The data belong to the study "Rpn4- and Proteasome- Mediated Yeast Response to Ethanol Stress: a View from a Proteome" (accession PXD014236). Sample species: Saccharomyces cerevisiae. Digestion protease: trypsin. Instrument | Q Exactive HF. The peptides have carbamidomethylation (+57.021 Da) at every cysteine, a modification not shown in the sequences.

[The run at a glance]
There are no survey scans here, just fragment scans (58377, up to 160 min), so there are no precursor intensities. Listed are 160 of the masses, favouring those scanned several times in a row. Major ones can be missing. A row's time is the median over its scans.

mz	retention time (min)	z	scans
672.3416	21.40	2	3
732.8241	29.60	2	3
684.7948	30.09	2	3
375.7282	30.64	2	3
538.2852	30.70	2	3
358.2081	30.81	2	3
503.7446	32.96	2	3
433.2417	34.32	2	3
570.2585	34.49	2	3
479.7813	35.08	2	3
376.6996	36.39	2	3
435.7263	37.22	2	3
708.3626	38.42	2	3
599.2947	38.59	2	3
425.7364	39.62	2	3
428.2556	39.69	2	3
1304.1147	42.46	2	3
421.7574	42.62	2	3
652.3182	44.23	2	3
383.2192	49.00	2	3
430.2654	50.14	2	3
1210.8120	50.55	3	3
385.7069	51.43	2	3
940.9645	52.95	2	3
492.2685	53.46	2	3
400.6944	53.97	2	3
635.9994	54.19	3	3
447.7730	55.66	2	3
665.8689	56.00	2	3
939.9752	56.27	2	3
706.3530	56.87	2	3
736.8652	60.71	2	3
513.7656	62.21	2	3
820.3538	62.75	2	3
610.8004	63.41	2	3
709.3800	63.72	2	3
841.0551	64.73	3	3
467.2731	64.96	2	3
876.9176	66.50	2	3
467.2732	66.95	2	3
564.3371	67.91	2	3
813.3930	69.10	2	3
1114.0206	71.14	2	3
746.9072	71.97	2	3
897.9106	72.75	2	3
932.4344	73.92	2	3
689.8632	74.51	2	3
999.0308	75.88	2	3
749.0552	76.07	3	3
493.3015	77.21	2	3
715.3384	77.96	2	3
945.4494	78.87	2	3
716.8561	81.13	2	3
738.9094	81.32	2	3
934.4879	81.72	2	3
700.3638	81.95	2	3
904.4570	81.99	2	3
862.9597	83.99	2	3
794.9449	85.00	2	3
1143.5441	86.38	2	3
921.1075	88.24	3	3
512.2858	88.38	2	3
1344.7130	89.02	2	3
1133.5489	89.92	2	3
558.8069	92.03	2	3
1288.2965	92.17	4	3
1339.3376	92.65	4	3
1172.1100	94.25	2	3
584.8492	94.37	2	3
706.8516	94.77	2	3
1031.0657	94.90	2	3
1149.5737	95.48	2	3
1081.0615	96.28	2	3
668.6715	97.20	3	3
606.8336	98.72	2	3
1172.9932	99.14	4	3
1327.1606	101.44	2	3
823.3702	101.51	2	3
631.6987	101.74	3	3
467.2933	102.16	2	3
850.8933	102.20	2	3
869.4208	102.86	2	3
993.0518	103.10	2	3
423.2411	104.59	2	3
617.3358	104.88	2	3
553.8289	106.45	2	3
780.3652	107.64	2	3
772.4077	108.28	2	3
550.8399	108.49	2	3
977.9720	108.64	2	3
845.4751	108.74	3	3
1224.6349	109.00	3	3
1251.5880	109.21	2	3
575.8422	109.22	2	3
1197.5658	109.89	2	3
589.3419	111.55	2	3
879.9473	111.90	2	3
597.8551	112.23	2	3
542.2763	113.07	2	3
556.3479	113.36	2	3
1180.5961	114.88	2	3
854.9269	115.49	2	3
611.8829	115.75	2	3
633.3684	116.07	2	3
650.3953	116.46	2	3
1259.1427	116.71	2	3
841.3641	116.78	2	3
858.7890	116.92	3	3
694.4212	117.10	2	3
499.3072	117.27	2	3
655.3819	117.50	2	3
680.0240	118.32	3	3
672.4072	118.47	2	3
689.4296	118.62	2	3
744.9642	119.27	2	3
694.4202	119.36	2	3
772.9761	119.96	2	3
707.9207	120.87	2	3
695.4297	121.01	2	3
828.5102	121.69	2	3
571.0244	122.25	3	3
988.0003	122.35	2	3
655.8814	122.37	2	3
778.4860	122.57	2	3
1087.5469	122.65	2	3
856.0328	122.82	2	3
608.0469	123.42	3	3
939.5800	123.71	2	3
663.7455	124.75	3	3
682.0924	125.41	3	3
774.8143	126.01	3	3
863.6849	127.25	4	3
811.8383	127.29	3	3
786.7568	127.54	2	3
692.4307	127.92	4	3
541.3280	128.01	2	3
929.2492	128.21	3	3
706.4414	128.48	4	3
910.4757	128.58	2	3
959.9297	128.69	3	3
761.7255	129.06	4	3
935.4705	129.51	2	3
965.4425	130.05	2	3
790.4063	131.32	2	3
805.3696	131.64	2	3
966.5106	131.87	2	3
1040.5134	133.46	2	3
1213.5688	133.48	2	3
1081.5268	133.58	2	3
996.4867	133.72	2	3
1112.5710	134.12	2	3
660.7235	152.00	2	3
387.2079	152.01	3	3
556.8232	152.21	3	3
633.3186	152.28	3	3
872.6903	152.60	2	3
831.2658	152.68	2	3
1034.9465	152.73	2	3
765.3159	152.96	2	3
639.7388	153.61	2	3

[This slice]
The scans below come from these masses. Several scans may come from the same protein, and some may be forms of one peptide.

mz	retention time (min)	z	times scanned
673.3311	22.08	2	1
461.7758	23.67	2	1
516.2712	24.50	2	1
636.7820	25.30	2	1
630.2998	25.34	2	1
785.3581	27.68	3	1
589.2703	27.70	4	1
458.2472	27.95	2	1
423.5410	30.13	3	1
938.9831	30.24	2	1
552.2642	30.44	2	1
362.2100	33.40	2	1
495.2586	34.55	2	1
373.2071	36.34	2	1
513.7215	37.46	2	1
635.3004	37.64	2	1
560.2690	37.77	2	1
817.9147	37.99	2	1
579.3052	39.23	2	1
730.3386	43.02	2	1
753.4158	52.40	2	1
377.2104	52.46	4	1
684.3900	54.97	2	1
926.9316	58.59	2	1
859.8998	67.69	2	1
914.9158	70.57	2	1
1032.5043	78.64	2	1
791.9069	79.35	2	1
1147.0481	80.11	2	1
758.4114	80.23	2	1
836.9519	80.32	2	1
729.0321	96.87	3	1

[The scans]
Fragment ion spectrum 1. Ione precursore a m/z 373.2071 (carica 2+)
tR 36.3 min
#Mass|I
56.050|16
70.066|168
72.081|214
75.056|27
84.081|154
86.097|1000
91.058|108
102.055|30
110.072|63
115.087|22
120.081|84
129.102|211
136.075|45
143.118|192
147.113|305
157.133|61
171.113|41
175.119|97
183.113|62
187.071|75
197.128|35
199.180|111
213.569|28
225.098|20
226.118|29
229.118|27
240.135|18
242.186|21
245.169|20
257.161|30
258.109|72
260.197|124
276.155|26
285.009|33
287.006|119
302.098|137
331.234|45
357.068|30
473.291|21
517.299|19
Likeliest peptide: LDADALK
How sure: 95%
Close rivals: DIGAELK - 5%
Source protein: Uncharacterized protein YMR178W (YMR178W, Q03219)
Fragment annotation (first sequence): 147.113 y1 +K, 260.197 y2 +L, 331.234 y3 +A, 517.299 y5 +AD, 229.118 b2 +LD, 129.102 y1-18, 242.186 y2-18, 258.109 internal ADA, 302.098 internal DAD, 84.081 immonium K-17, 86.097 immonium L/I

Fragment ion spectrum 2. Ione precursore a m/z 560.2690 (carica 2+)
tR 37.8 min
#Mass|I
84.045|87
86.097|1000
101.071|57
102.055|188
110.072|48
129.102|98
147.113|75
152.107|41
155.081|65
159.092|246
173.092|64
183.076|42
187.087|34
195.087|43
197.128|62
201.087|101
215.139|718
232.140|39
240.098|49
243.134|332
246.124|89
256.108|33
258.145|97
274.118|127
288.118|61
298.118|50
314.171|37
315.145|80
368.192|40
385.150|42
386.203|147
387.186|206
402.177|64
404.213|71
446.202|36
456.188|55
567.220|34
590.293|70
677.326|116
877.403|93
Likeliest peptide: LEAESWQEK
How sure: 99%
Source protein: Tropomyosin-1 (TPM1, P17536)
Fragment annotation: 147.113 y1 +K, 404.213 y3 +QE, 590.293 y4 +W, 677.326 y5 +S, 877.403 y7 +AE, 243.134 b2 +LE, 314.171 b3 +A, 129.102 y1-18, 258.145 y2-18, 386.203 y3-18, 387.186 y3-17, 215.139 a2, 173.092 internal EA-28, 183.076 internal EA-18, 201.087 internal EA, 246.124 internal SW-28, 256.108 internal SW-18, 274.118 internal SW, 288.118 internal AES, 315.145 internal WQ, 402.177 internal SWQ, 84.045 immonium E-18, 86.097 immonium L/I, 101.071 immonium Q, 102.055 immonium E, 159.092 immonium W

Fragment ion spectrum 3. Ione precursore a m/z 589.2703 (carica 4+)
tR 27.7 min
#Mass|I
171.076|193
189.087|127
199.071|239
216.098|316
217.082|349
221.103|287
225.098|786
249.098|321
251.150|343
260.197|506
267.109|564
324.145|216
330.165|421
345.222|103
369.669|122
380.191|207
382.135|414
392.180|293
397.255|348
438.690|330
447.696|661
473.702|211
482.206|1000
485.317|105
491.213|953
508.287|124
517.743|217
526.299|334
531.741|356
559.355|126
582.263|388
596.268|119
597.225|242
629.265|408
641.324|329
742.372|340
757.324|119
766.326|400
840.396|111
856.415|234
Likeliest peptide: HSFQEHQSVTSETNTDEHIK
How sure: 99%
Source protein: rRNA-processing protein EBP2 (EBP2, P36049)
Fragment annotation: 260.197 y2 +IK, 397.255 y3 +H, 526.299 y4 +E, 641.324 y5 +D, 742.372 y6 +T, 856.415 y7 +N, 225.098 b2 +HS, 629.265 b5 +FQE, 766.326 b6 +H, 447.696 b7(2+) +Q, 491.213 b8(2+) +S, 508.287 y4-18, 438.690 b7-18(2+), 531.741 b9-18(2+), 582.263 b10-18(2+), 171.076 internal TS-18, 189.087 internal TS, 199.071 internal SE-18, 216.098 internal QS, 217.082 internal SE, 249.098 internal EH-18, 251.150 internal HI, 267.109 internal EH, 380.191 internal EHI, 382.135 internal DEH

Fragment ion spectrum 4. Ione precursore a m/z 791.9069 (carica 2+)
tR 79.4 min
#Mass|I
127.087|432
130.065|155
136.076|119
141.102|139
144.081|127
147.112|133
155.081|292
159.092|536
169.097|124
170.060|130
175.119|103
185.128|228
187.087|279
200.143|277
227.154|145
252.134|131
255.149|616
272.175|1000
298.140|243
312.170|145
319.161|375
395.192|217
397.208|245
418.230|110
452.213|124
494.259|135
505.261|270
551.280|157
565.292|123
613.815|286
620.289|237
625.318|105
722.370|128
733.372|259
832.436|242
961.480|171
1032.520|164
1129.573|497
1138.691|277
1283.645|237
Likeliest peptide: WIGPPAEVIDSVGDK
How sure: 99%
Source protein: Pyruvate carboxylase 1 (PYC1, P11154) (or a close relative)
Fragment annotation: 147.112 y1 +K, 319.161 y3 +GD, 418.230 y4 +V, 505.261 y5 +S, 620.289 y6 +D, 733.372 y7 +I, 832.436 y8 +V, 961.480 y9 +E, 1032.520 y10 +A, 1129.573 y11 +P, 565.292 y11(2+), 613.815 y12(2+) +P, 1283.645 y13 +G, 272.175 a2, 127.087 internal GP-28, 141.102 internal PA-28, 155.081 internal GP, 169.097 internal PA, 252.134 internal GPP, 298.140 internal PAE, 395.192 internal PPAE, 397.208 internal PAEV, 494.259 internal PPAEV, 625.318 internal PAEVID, 159.092 immonium W

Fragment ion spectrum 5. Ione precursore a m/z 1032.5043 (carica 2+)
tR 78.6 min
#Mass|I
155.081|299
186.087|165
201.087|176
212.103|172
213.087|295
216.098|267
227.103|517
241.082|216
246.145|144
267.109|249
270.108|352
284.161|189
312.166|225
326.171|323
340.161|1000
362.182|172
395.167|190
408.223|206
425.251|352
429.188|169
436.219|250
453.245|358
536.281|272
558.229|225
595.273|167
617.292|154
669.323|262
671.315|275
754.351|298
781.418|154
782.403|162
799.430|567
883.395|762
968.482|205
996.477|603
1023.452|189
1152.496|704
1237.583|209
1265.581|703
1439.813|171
Likeliest peptide: GPDPEVYQHEIPGGQLTNL
How sure: 90%
Source protein: Pyruvate carboxylase 1 (PYC1, P11154) (or a close relative)
Fragment annotation: 246.145 y2 +NL, 799.430 y8, 155.081 b2 +GP, 270.108 b3 +D, 595.273 b6 +PEV, 1023.452 b9 +YQH, 1152.496 b10 +E, 1265.581 b11 +I, 781.418 y8-18, 782.403 y8-17, 1237.583 a11, 212.103 internal PGG, 326.171 internal PEV, 340.161 internal PGGQ, 395.167 internal QHE, 429.188 internal YQH, 453.245 internal PGGQL, 558.229 internal YQHE, 617.292 internal PEVYQ, 754.351 internal PEVYQH

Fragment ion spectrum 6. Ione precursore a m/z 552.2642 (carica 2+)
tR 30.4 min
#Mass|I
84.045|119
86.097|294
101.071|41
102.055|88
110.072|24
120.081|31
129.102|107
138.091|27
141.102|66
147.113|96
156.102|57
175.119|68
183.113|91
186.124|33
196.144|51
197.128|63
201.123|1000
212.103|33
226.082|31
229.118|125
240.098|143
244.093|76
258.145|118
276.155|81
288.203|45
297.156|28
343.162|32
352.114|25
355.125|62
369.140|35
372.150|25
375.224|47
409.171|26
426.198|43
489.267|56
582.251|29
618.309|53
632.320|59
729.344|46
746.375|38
Likeliest peptide: DLEQENVEK
How sure: 99%
Source protein: Tropomyosin-1 (TPM1, P17536)
Fragment annotation: 147.113 y1 +K, 276.155 y2 +E, 375.224 y3 +V, 489.267 y4 +N, 618.309 y5 +E, 746.375 y6 +Q, 229.118 b2 +DL, 129.102 y1-18, 258.145 y2-18, 729.344 y6-17, 201.123 a2, 226.082 internal EN-18, 244.093 internal EN, 343.162 internal ENV, 372.150 internal QEN, 84.045 immonium E-18, 86.097 immonium L/I, 101.071 immonium Q, 102.055 immonium E

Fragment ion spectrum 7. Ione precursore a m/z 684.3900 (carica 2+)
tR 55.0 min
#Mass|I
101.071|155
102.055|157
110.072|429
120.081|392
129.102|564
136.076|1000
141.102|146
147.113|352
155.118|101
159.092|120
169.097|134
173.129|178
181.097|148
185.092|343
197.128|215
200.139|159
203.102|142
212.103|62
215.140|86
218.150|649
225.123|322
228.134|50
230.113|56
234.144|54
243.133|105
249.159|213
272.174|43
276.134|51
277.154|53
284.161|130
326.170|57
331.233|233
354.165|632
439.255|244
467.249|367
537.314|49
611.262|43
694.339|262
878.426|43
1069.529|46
Likeliest peptide: no peptide assigned

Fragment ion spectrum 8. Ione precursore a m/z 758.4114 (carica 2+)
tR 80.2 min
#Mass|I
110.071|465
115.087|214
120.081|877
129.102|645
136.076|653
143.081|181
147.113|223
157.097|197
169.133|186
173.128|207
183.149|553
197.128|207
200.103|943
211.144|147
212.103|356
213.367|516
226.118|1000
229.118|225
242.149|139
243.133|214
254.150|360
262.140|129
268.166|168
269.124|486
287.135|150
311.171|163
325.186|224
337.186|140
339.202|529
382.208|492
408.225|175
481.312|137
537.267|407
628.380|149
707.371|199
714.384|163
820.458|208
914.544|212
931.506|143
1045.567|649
Likeliest peptide: AAGASLPQLGLFQDK
How sure: 95%
Source protein: Pyruvate carboxylase 1 (PYC1, P11154)
Fragment annotation: 147.113 y1 +K, 262.140 y2 +D, 537.267 y4 +FQ, 707.371 y6 +GL, 820.458 y7 +L, 1045.567 y9 +PQ, 143.081 b2 +AA, 200.103 b3 +G, 129.102 y1-18, 714.384 y14-17(2+), 115.087 a2, 287.135 internal AGAS, 339.202 internal LPQ, 120.081 immonium F

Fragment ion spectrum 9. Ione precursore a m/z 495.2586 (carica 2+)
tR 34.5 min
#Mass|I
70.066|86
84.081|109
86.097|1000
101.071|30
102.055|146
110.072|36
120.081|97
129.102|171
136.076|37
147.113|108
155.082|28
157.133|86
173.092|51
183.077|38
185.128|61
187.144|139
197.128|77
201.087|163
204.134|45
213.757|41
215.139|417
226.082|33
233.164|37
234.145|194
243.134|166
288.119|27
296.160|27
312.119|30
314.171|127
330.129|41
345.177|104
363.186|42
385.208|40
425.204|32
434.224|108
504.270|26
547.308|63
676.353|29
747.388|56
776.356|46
Likeliest peptide: LEAELAESK
How sure: 99%
Source protein: Tropomyosin-1 (TPM1, P17536)
Fragment annotation: 147.113 y1 +K, 234.145 y2 +S, 363.186 y3 +E, 434.224 y4 +A, 547.308 y5 +L, 676.353 y6 +E, 747.388 y7 +A, 243.134 b2 +LE, 314.171 b3 +A, 129.102 y1-18, 345.177 y3-18, 296.160 b3-18, 425.204 b4-18, 215.139 a2, 157.133 internal LA-28, 173.092 internal EA-28, 183.077 internal EA-18, 185.128 internal LA, 201.087 internal EA, 288.119 internal AES, 312.119 internal EAE-18, 330.129 internal EAE, 385.208 internal AELA, 84.081 immonium K-17, 86.097 immonium L/I, 102.055 immonium E

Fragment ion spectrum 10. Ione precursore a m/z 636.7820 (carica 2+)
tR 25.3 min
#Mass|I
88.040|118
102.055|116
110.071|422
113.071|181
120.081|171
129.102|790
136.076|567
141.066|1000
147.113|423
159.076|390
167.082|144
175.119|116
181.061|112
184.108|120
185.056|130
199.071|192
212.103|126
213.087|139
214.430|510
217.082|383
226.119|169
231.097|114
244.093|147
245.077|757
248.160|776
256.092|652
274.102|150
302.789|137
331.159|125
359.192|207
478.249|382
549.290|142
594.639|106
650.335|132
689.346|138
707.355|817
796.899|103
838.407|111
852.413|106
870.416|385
Likeliest peptide: GTDEYGTATETK
How sure: 99%
Source protein: Methionine--tRNA ligase, cytoplasmic (MES1, P00958)
Fragment annotation: 147.113 y1 +K, 248.160 y2 +T, 478.249 y4 +TE, 549.290 y5 +A, 650.335 y6 +T, 707.355 y7 +G, 870.416 y8 +Y, 159.076 b2 +GT, 274.102 b3 +D, 129.102 y1-18, 359.192 y3-18, 689.346 y7-18, 852.413 y8-18, 141.066 b2-18, 256.092 b3-18, 199.071 internal TD-18, 213.087 internal TE-18, 217.082 internal TD, 231.097 internal TE, 245.077 internal DE, 331.159 internal GTAT, 88.040 immonium D, 102.055 immonium E, 136.076 immonium Y

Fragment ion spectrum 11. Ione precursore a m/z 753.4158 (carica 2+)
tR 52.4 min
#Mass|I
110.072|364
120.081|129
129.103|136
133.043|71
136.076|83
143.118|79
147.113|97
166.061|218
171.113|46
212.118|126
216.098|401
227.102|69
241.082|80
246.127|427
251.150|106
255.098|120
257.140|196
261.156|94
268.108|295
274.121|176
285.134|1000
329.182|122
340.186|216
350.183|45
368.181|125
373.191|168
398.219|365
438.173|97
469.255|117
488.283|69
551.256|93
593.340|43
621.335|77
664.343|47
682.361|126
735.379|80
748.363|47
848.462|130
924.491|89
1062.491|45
Likeliest peptide: FHLAILEGHNINK
How sure: 99%
Source protein: Methionine--tRNA ligase, cytoplasmic (MES1, P00958)
Fragment annotation: 147.113 y1 +K, 261.156 y2 +N, 488.283 y4 +NI, 682.361 y6 +GH, 924.491 y8 +LE, 285.134 b2 +FH, 398.219 b3 +L, 469.255 b4 +A, 129.103 y1-18, 257.140 a2, 251.150 internal HL, 438.173 internal EGHN, 110.072 immonium H, 120.081 immonium F

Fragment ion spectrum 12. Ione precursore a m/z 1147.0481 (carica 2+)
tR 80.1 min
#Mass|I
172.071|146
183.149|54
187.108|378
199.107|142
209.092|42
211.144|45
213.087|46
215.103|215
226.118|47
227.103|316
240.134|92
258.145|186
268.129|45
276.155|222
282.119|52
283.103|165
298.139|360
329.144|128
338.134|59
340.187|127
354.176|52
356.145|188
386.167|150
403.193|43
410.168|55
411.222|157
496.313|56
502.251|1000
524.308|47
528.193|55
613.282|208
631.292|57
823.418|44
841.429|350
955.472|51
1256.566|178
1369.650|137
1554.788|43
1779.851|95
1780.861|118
Likeliest peptide: DVNGQPEALLGDENPIEPEEK
How sure: 99%
Source protein: Polyphosphatidylinositol phosphatase INP53 (INP53, Q12271)
Fragment annotation: 276.155 y2 +EK, 502.251 y4 +PE, 631.292 y5 +E, 841.429 y7 +PI, 955.472 y8 +N, 1256.566 y11 +GDE, 1369.650 y12 +L, 1779.851 y16, 215.103 b2 +DV, 329.144 b3 +N, 386.167 b4 +G, 258.145 y2-18, 613.282 y5-18, 823.418 y7-18, 187.108 a2, 172.071 internal NG, 183.149 internal PI-28, 199.107 internal PE-28, 209.092 internal PE-18, 211.144 internal PI, 226.118 internal QP, 227.103 internal PE, 298.139 internal PEA, 338.134 internal EPE-18, 340.187 internal PIE, 356.145 internal EPE, 411.222 internal PEAL, 524.308 internal PEALL, 1780.861 y16+i

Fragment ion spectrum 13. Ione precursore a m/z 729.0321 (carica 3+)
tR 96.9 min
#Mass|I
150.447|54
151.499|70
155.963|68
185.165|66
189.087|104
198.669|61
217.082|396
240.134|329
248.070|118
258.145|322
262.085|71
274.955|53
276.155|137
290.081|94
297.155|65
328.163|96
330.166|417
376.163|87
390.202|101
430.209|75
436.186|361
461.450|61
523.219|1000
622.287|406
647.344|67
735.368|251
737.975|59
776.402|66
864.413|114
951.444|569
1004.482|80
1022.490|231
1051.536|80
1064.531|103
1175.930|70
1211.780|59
Likeliest peptide: EKFELFGGNVISELVSCEK
How sure: 99%
Source protein: Hsp90 co-chaperone AHA1 (AHA1, Q12449)
Fragment annotation: 276.155 y2 +EK, 436.186 y3 +C, 523.219 y4 +S, 622.287 y5 +V, 735.368 y6 +L, 864.413 y7 +E, 951.444 y8 +S, 1064.531 y9 +I, 258.145 b2 +EK, 647.344 b5 +FEL, 1022.490 b9, 240.134 b2-18, 776.402 b6-18, 1004.482 b9-18, 189.087 internal SE-28, 217.082 internal SE, 248.070 internal SC, 262.085 internal CE-28, 290.081 internal CE, 328.163 internal GGNV, 330.166 internal ISE, 376.163 internal FGGN, 390.202 internal FEL

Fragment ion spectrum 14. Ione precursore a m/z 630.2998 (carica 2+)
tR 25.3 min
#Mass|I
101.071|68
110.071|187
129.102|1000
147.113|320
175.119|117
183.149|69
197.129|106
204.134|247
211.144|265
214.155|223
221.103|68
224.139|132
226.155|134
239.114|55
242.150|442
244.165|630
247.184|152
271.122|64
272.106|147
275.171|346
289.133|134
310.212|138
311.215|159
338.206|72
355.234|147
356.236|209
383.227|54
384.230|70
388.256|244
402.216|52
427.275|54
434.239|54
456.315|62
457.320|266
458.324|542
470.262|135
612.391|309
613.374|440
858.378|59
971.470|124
Likeliest peptide: CKLDDASPEPK
How sure: 99%
Source protein: Methionine--tRNA ligase, cytoplasmic (MES1, P00958)
Fragment annotation: 147.113 y1 +K, 244.165 y2 +P, 470.262 y4 +PE, 858.378 y8, 971.470 y9 +L, 289.133 b2 +CK, 402.216 b3 +L, 129.102 y1-18, 226.155 y2-18, 271.122 b2-18, 272.106 b2-17

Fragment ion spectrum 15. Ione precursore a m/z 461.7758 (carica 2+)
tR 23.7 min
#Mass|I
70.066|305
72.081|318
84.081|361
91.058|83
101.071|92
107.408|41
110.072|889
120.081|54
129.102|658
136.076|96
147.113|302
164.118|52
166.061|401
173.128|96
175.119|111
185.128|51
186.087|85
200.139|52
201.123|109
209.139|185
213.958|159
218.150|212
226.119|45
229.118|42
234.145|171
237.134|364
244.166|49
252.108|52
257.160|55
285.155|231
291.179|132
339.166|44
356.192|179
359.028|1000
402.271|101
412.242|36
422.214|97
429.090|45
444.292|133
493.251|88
Likeliest peptide: VHNAVALAK
How sure: 99%
Source protein: Methionine--tRNA ligase, cytoplasmic (MES1, P00958)
Fragment annotation: 147.113 y1 +K, 218.150 y2 +A, 402.271 y4 +AL, 412.242 y8(2+), 237.134 b2 +VH, 422.214 b4 +NA, 129.102 y1-18, 200.139 y2-18, 201.123 y2-17, 209.139 a2, 285.155 internal NAV, 356.192 internal NAVA, 72.081 immonium V, 84.081 immonium K-17, 110.072 immonium H

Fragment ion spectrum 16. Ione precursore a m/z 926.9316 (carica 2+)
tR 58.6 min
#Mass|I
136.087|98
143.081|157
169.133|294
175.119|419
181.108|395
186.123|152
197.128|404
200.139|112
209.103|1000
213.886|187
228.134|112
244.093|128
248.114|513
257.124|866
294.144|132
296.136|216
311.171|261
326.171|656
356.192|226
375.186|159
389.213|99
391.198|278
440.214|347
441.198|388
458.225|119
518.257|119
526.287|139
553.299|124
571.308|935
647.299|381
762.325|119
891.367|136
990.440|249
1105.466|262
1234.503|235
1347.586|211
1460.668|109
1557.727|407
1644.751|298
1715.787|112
Likeliest peptide: HASPLLEDVEDEEVDR
How sure: 99%
Source protein: Protein BTN2 (BTN2, P53286)
Fragment annotation: 175.119 y1 +R, 389.213 y3 +VD, 518.257 y4 +E, 647.299 y5 +E, 762.325 y6 +D, 891.367 y7 +E, 990.440 y8 +V, 1105.466 y9 +D, 1234.503 y10 +E, 1347.586 y11 +L, 1460.668 y12 +L, 1557.727 y13 +P, 1644.751 y14 +S, 1715.787 y15 +A, 209.103 b2 +HA, 296.136 b3 +S, 181.108 a2

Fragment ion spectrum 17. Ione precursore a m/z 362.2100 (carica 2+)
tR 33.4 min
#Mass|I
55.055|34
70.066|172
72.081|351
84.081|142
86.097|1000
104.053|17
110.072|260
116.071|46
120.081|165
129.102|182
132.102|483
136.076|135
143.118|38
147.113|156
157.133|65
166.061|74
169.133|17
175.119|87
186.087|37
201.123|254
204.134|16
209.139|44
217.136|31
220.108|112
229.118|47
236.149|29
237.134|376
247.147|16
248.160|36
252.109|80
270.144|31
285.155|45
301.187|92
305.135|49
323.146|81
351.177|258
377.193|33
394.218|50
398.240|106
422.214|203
Likeliest peptide: VHNAVAL
How sure: 90%
Source protein: Methionine--tRNA ligase, cytoplasmic (MES1, P00958)
Fragment annotation: 132.102 y1 +L, 237.134 b2 +VH, 351.177 b3 +N, 422.214 b4 +A, 209.139 a2, 394.218 a4, 186.087 internal NA, 252.109 internal HN, 285.155 internal NAV, 323.146 internal HNA, 72.081 immonium V, 86.097 immonium L/I, 110.072 immonium H

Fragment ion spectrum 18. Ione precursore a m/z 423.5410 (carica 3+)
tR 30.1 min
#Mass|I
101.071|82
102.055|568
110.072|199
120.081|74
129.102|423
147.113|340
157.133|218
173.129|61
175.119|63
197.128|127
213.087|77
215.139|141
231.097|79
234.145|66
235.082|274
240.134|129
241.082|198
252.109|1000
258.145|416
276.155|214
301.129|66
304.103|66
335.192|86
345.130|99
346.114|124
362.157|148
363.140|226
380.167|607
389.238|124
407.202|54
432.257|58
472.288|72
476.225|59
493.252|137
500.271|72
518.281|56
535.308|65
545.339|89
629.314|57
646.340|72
Likeliest peptide: NHQLEEEIEK
How sure: 99%
Source protein: Tropomyosin-1 (TPM1, P17536)
Fragment annotation: 147.113 y1 +K, 276.155 y2 +E, 389.238 y3 +I, 518.281 y4 +E, 252.109 b2 +NH, 380.167 b3 +Q, 493.252 b4 +L, 129.102 y1-18, 258.145 y2-18, 500.271 y4-18, 629.314 y5-18, 235.082 b2-17, 362.157 b3-18, 363.140 b3-17, 476.225 b4-17, 101.071 immonium Q, 102.055 immonium E, 110.072 immonium H

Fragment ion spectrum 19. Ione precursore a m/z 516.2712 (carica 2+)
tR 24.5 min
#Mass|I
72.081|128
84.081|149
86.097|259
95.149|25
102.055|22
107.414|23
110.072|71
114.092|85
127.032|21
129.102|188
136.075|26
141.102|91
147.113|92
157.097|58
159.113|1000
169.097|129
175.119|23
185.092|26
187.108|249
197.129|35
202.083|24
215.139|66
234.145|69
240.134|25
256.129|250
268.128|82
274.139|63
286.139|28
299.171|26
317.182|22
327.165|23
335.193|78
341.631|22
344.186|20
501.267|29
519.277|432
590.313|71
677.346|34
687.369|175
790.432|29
Likeliest peptide: SVSAPAPSTSK
How sure: 99%
Source protein: Polyphosphatidylinositol phosphatase INP53 (INP53, Q12271)
Fragment annotation: 147.113 y1 +K, 234.145 y2 +S, 335.193 y3 +T, 519.277 y5 +PS, 590.313 y6 +A, 687.369 y7 +P, 344.186 y7(2+), 187.108 b2 +SV, 274.139 b3 +S, 129.102 y1-18, 317.182 y3-18, 501.267 y5-18, 169.097 b2-18, 256.129 b3-18, 327.165 b4-18, 159.113 a2, 157.097 internal PS-28, 185.092 internal PS, 240.134 internal APA, 268.128 internal PST-18, 286.139 internal PST, 72.081 immonium V, 84.081 immonium K-17

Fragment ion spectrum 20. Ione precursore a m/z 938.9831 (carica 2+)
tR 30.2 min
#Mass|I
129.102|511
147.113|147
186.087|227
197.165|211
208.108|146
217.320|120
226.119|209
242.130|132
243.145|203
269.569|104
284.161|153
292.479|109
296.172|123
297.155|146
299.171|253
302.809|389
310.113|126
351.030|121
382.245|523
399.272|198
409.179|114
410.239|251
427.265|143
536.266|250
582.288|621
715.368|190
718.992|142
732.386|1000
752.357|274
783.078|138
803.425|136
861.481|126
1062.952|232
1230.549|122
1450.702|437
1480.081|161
Likeliest peptide: KNALPSSTSTSAPVSSTNK
How sure: 90%
Source protein: Hsp90 co-chaperone AHA1 (AHA1, Q12449)
Fragment annotation: 147.113 y1 +K, 536.266 y5, 732.386 y7 +PV, 803.425 y8 +A, 1450.702 y15, 243.145 b2 +KN, 427.265 b4 +AL, 129.102 y1-18, 715.368 y7-17, 226.119 b2-17, 296.172 b3-18, 297.155 b3-17, 410.239 b4-17, 399.272 a4, 284.161 internal PVS, 299.171 internal NAL

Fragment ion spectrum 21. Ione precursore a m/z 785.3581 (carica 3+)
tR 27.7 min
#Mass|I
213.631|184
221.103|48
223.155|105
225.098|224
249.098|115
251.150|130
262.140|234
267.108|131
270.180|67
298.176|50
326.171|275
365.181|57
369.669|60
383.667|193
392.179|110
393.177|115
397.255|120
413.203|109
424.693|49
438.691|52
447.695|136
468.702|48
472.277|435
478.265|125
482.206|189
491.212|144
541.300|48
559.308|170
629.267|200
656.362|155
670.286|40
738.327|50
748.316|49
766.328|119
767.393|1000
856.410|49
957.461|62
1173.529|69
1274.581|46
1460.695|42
The same neutral mass as scan 3, in a different charge state and at about the same time. The peaks in common include scan 3's b2, b5, b6, b7(2+), b8(2+), y3 and y7.
Likeliest peptide: HSFQEHQSVTSETNTDEHIK
How sure: 99%
Source protein: rRNA-processing protein EBP2 (EBP2, P36049)
Fragment annotation: 397.255 y3 +HIK, 856.410 y7, 957.461 y8 +T, 1173.529 y10 +SE, 1274.581 y11 +T, 1460.695 y13 +SV, 225.098 b2 +HS, 629.267 b5 +FQE, 766.328 b6 +H, 383.667 b6(2+), 447.695 b7(2+) +Q, 491.212 b8(2+) +S, 748.316 b6-18, 438.691 b7-18(2+), 738.327 a6

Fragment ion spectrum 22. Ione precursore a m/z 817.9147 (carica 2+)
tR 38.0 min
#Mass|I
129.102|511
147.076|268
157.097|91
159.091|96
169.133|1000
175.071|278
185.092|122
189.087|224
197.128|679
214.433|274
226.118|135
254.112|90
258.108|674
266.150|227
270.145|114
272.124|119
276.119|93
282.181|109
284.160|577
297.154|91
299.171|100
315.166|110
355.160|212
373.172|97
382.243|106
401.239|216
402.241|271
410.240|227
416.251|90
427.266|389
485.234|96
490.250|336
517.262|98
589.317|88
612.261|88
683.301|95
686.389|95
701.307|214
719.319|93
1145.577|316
Likeliest peptide: KNALPSSTSTSAPVSST
How sure: 60%
Source protein: Hsp90 co-chaperone AHA1 (AHA1, Q12449), if the peptide is right
Fragment annotation: 490.250 y5, 427.266 b4, 1145.577 b12, 189.087 y2-18, 276.119 y3-18, 226.118 b2-17, 297.154 b3-17, 410.240 b4-17

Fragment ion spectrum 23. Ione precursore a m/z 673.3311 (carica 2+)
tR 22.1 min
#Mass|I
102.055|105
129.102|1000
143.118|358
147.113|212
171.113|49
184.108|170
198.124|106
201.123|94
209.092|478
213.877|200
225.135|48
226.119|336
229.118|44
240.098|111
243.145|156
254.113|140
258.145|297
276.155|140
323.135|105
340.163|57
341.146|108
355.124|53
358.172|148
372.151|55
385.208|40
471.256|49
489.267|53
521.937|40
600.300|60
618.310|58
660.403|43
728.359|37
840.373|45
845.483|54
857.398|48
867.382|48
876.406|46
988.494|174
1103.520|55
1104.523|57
Compared with scan 6, the neutral mass is about 242.13 Da heavier. Recurring here: that scan's y1, y2, y4 and y5. Shifted by that mass: that scan's b2 to 471.256 (b4 here), y6 to 988.494 (y8 here).
Likeliest peptide: NKDLEQENVEK
How sure: 99%
Source protein: Tropomyosin-1 (TPM1, P17536)
Fragment annotation: 147.113 y1 +K, 276.155 y2 +E, 489.267 y4 +NV, 618.310 y5 +E, 988.494 y8 +LEQ, 1103.520 y9 +D, 243.145 b2 +NK, 358.172 b3 +D, 471.256 b4 +L, 600.300 b5 +E, 728.359 b6 +Q, 857.398 b7 +E, 129.102 y1-18, 258.145 y2-18, 225.135 b2-18, 226.119 b2-17, 340.163 b3-18, 341.146 b3-17, 840.373 b7-17, 372.151 internal QEN, 102.055 immonium E, 1104.523 y9+i

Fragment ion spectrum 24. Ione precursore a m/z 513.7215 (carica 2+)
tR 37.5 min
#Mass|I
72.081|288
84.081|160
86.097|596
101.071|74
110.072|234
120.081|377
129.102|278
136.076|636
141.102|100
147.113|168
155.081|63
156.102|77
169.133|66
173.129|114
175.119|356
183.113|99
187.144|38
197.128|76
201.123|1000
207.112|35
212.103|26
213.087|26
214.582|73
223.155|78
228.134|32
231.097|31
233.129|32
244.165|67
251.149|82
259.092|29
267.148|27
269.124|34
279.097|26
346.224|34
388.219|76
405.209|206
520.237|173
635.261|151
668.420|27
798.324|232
Likeliest peptide: DIYDDTER
How sure: 99%
Source protein: rRNA-processing protein EBP2 (EBP2, P36049)
Fragment annotation: 175.119 y1 +R, 405.209 y3 +TE, 520.237 y4 +D, 635.261 y5 +D, 798.324 y6 +Y, 201.123 a2, 213.087 internal TE-18, 231.097 internal TE, 279.097 internal YD, 86.097 immonium L/I, 136.076 immonium Y

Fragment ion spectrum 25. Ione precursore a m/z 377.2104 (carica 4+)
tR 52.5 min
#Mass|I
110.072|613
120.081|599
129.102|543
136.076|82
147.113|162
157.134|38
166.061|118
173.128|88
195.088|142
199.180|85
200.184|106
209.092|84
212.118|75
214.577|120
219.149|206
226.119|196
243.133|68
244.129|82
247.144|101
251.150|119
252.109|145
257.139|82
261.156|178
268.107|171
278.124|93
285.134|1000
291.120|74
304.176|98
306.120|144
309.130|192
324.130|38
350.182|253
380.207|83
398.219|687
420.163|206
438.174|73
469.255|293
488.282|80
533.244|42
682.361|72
The same neutral mass as scan 11, at another charge and at about the same time. The peaks in common include that scan's b2, b3, b4, y1, y2, y4 and y6.
Likeliest peptide: FHLAILEGHNINK
How sure: 99%
Source protein: Methionine--tRNA ligase, cytoplasmic (MES1, P00958)
Fragment annotation: 147.113 y1 +K, 261.156 y2 +N, 488.282 y4 +NI, 682.361 y6 +GH, 285.134 b2 +FH, 398.219 b3 +L, 469.255 b4 +A, 129.102 y1-18, 244.129 y2-17, 380.207 b3-18, 257.139 a2, 195.088 internal GH, 243.133 internal LE, 251.150 internal HL, 252.109 internal HN, 306.120 internal EGH-18, 309.130 internal GHN, 324.130 internal EGH, 438.174 internal EGHN, 110.072 immonium H, 120.081 immonium F

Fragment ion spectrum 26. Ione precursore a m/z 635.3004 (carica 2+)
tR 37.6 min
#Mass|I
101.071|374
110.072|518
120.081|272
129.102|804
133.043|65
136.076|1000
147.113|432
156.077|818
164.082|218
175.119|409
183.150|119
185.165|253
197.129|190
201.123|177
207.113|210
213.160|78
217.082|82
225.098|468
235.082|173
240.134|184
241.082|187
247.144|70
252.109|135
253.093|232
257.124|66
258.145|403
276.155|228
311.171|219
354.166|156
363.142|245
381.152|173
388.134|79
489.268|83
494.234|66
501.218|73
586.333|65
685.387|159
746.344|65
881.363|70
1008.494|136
Against scan 18, this peptide measures about 0.99 Da heavier. The peaks in common include scan 18's b2, y1 and y2. Shifted by that mass: scan 18's b3 to 381.152, b4 to 494.234.
Likeliest peptide: NHQ[+0.9840]LEEEIEK
How sure: 60%
Close rivals: N[+0.9840]HQLEEEIEK - 35%
Source protein: Tropomyosin-1 (TPM1, P17536)
Fragment annotation (first sequence): 147.113 y1 +K, 276.155 y2 +E, 252.109 b2 +NH, 381.152 b3 +Q[+0.9840], 494.234 b4 +L, 881.363 b7 +EEE, 129.102 y1-18, 258.145 y2-18, 235.082 b2-17, 363.142 b3-18, 388.134 internal EEE, 501.218 internal Q[+0.9840]LEE, 110.072 immonium H

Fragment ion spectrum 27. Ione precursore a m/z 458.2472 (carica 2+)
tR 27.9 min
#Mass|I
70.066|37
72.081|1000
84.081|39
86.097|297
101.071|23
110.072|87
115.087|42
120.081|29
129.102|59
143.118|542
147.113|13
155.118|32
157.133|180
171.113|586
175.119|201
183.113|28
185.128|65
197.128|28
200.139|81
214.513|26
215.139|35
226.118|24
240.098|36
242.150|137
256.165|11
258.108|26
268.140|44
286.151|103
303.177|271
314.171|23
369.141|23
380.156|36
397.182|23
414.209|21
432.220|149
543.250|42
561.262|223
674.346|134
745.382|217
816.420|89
Likeliest peptide: VAALEEQR
How sure: 99%
Source protein: Tropomyosin-1 (TPM1, P17536)
Fragment annotation: 175.119 y1 +R, 303.177 y2 +Q, 432.220 y3 +E, 561.262 y4 +E, 674.346 y5 +L, 745.382 y6 +A, 816.420 y7 +A, 171.113 b2 +VA, 242.150 b3 +A, 286.151 y2-17, 414.209 y3-18, 543.250 y4-18, 143.118 a2, 157.133 internal AL-28, 185.128 internal AL, 240.098 internal EQ-18, 256.165 internal AAL, 258.108 internal EQ, 314.171 internal ALE, 72.081 immonium V, 86.097 immonium L/I, 101.071 immonium Q

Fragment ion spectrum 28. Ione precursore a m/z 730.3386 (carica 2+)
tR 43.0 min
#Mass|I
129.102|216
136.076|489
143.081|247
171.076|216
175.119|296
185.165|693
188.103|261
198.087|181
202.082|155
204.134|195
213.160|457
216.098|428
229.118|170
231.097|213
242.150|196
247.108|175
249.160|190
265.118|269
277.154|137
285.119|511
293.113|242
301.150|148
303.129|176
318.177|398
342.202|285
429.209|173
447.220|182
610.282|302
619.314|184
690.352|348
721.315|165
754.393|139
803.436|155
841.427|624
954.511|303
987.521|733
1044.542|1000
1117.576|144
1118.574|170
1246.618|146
Likeliest peptide: NTTEYLQYENGK
How sure: 90%
Source protein: Methionine--tRNA ligase, cytoplasmic (MES1, P00958)
Fragment annotation: 204.134 y2 +GK, 318.177 y3 +N, 447.220 y4 +E, 610.282 y5 +Y, 216.098 b2 +NT, 129.102 y1-18, 301.150 y3-17, 429.209 y4-18, 721.315 y6-17, 198.087 b2-18, 188.103 a2, 136.076 immonium Y

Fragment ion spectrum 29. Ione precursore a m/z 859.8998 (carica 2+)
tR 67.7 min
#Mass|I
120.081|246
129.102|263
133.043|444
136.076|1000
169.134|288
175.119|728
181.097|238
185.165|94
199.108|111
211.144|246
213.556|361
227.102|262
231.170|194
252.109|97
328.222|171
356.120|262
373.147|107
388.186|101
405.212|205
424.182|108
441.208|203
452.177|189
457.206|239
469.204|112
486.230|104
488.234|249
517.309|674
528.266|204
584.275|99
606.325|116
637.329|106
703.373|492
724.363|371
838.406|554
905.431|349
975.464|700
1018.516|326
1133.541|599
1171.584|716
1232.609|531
Likeliest peptide: [-17.0265]-QLYCPVHNSYLADR
How sure: 99%
Source protein: Methionine--tRNA ligase, cytoplasmic (MES1, P00958)
Fragment annotation: 175.119 y1 +R, 637.329 y5, 724.363 y6 +S, 838.406 y7 +N, 975.464 y8 +H, 488.234 y8(2+), 1171.584 y10 +PV, 388.186 b3 +[-17.0265]-QLY, 133.043 immonium C(cam), 136.076 immonium Y

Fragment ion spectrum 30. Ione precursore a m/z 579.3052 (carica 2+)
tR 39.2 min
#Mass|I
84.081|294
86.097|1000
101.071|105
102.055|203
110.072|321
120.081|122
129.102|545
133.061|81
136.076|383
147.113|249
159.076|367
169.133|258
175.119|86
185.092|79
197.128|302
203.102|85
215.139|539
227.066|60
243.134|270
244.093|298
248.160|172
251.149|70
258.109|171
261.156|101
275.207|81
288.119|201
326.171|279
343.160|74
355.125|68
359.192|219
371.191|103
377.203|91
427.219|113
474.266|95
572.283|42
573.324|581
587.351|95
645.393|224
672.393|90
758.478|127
Likeliest peptide: LEDQVPVETK
How sure: 99%
Source protein: Pyruvate carboxylase 1 (PYC1, P11154)
Fragment annotation: 147.113 y1 +K, 248.160 y2 +T, 377.203 y3 +E, 573.324 y5 +PV, 672.393 y6 +V, 243.134 b2 +LE, 129.102 y1-18, 359.192 y3-18, 215.139 a2, 326.171 internal PVE, 343.160 internal DQV, 427.219 internal PVET, 84.081 immonium K-17, 86.097 immonium L/I, 101.071 immonium Q, 102.055 immonium E

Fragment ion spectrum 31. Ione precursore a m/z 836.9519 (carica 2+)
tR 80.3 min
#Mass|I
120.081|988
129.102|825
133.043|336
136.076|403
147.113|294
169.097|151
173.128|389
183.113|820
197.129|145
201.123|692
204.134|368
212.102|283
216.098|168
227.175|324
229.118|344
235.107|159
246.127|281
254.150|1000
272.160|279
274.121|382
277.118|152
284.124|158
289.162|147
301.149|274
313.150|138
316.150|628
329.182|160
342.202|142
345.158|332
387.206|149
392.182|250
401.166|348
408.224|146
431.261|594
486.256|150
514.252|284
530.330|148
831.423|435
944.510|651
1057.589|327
Likeliest peptide: VTAACIIIGDEVLNGK
How sure: 99%
Source protein: Uncharacterized protein YMR178W (YMR178W, Q03219)
Fragment annotation: 147.113 y1 +K, 204.134 y2 +G, 431.261 y4 +LN, 530.330 y5 +V, 831.423 y8 +GDE, 944.510 y9 +I, 1057.589 y10 +I, 201.123 b2 +VT, 272.160 b3 +A, 129.102 y1-18, 301.149 y3-17, 183.113 b2-18, 254.150 b3-18, 173.128 a2, 227.175 internal II, 229.118 internal EV, 246.127 internal CI-28, 274.121 internal CI, 342.202 internal EVL, 345.158 internal ACI, 387.206 internal CII, 401.166 internal GDEV, 133.043 immonium C(cam)

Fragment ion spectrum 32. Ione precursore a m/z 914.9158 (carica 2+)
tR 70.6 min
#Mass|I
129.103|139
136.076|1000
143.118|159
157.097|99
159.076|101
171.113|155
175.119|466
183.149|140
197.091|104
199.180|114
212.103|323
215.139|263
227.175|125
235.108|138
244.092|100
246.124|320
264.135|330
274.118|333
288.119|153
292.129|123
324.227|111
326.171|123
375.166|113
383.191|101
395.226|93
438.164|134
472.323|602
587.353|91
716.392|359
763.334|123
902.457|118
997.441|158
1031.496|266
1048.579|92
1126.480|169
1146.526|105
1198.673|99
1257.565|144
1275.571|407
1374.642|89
Likeliest peptide: QYYVEDEADEDALLR
How sure: 99%
Source protein: Protein BTN2 (BTN2, P53286)
Fragment annotation: 175.119 y1 +R, 472.323 y4 +ALL, 587.353 y5 +D, 716.392 y6 +E, 902.457 y8 +AD, 1031.496 y9 +E, 1146.526 y10 +D, 1275.571 y11 +E, 1374.642 y12 +V, 292.129 b2 +QY, 1257.565 y11-18, 274.118 b2-18, 438.164 b3-17, 264.135 a2, 199.180 internal LL-28, 227.175 internal LL, 136.076 immonium Y

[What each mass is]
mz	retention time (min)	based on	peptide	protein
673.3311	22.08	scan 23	NKDLEQENVEK	TPM1
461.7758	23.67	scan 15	VHNAVALAK	MES1
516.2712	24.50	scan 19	SVSAPAPSTSK	INP53
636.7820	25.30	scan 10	GTDEYGTATETK	MES1
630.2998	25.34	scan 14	CKLDDASPEPK	MES1
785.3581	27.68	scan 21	HSFQEHQSVTSETNTDEHIK	EBP2
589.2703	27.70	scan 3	HSFQEHQSVTSETNTDEHIK	EBP2
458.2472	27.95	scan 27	VAALEEQR	TPM1
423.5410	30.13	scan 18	NHQLEEEIEK	TPM1
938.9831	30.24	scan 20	KNALPSSTSTSAPVSSTNK	AHA1
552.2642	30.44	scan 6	DLEQENVEK	TPM1
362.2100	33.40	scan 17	VHNAVAL	MES1
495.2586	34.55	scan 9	LEAELAESK	TPM1
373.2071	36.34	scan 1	LDADALK	YMR178W
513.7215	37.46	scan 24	DIYDDTER	EBP2
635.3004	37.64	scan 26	NHQ[+0.9840]LEEEIEK (site uncertain)	TPM1
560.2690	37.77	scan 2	LEAESWQEK	TPM1
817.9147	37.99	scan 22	KNALPSSTSTSAPVSST (uncertain)	AHA1, if the peptide is right
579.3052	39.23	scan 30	LEDQVPVETK	PYC1
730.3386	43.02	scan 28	NTTEYLQYENGK	MES1
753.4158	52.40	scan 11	FHLAILEGHNINK	MES1
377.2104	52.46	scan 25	FHLAILEGHNINK	MES1
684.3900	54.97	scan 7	unassigned	-
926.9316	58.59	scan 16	HASPLLEDVEDEEVDR	BTN2
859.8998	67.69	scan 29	[-17.0265]-QLYCPVHNSYLADR	MES1
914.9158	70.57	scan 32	QYYVEDEADEDALLR	BTN2
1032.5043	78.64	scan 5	GPDPEVYQHEIPGGQLTNL	PYC1 (or a close relative)
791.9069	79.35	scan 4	WIGPPAEVIDSVGDK	PYC1 (or a close relative)
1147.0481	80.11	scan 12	DVNGQPEALLGDENPIEPEEK	INP53
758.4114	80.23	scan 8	AAGASLPQLGLFQDK	PYC1
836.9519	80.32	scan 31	VTAACIIIGDEVLNGK	YMR178W
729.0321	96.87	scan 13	EKFELFGGNVISELVSCEK	AHA1

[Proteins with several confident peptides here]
- Scans 1 and 31: 2 peptides of Uncharacterized protein YMR178W (YMR178W, Q03219). These scans cover residues 4-19 and 112-118 of its 274 residues.
- Scans 2, 6, 9, 18, 23, 26 and 27: 6 peptides of Tropomyosin-1 (TPM1, P17536). These scans cover residues 13-21, 29-39, 88-106 and 161-168 of its 199 residues.
- Scans 3, 21 and 24: 2 peptides of rRNA-processing protein EBP2 (EBP2, P36049). These scans cover residues 215-242 of its 427 residues.
- Scans 4, 5, 8 and 30: 4 peptides of Pyruvate carboxylase 1 (PYC1, P11154). These scans cover residues 122-136, 336-350, 846-864 and 1168-1177 of its 1178 residues. 2 of the peptides could also come from a close relative.
- Scans 10, 11, 14, 15, 17, 25, 28 and 29: 7 peptides of Methionine--tRNA ligase, cytoplasmic (MES1, P00958). These scans cover residues 150-158, 242-253, 318-331, 367-377, 514-525 and 714-726 of its 751 residues.
- Scans 12 and 19: 2 peptides of Polyphosphatidylinositol phosphatase INP53 (INP53, Q12271). These scans cover residues 973-983 and 1070-1090 of its 1107 residues.
- Scans 13 and 20: 2 peptides of Hsp90 co-chaperone AHA1 (AHA1, Q12449). These scans cover residues 186-204 and 259-277 of its 350 residues. Scan 22 may belong here too.
- Scans 16 and 32: 2 peptides of Protein BTN2 (BTN2, P53286). These scans cover residues 116-130 and 377-392 of its 410 residues.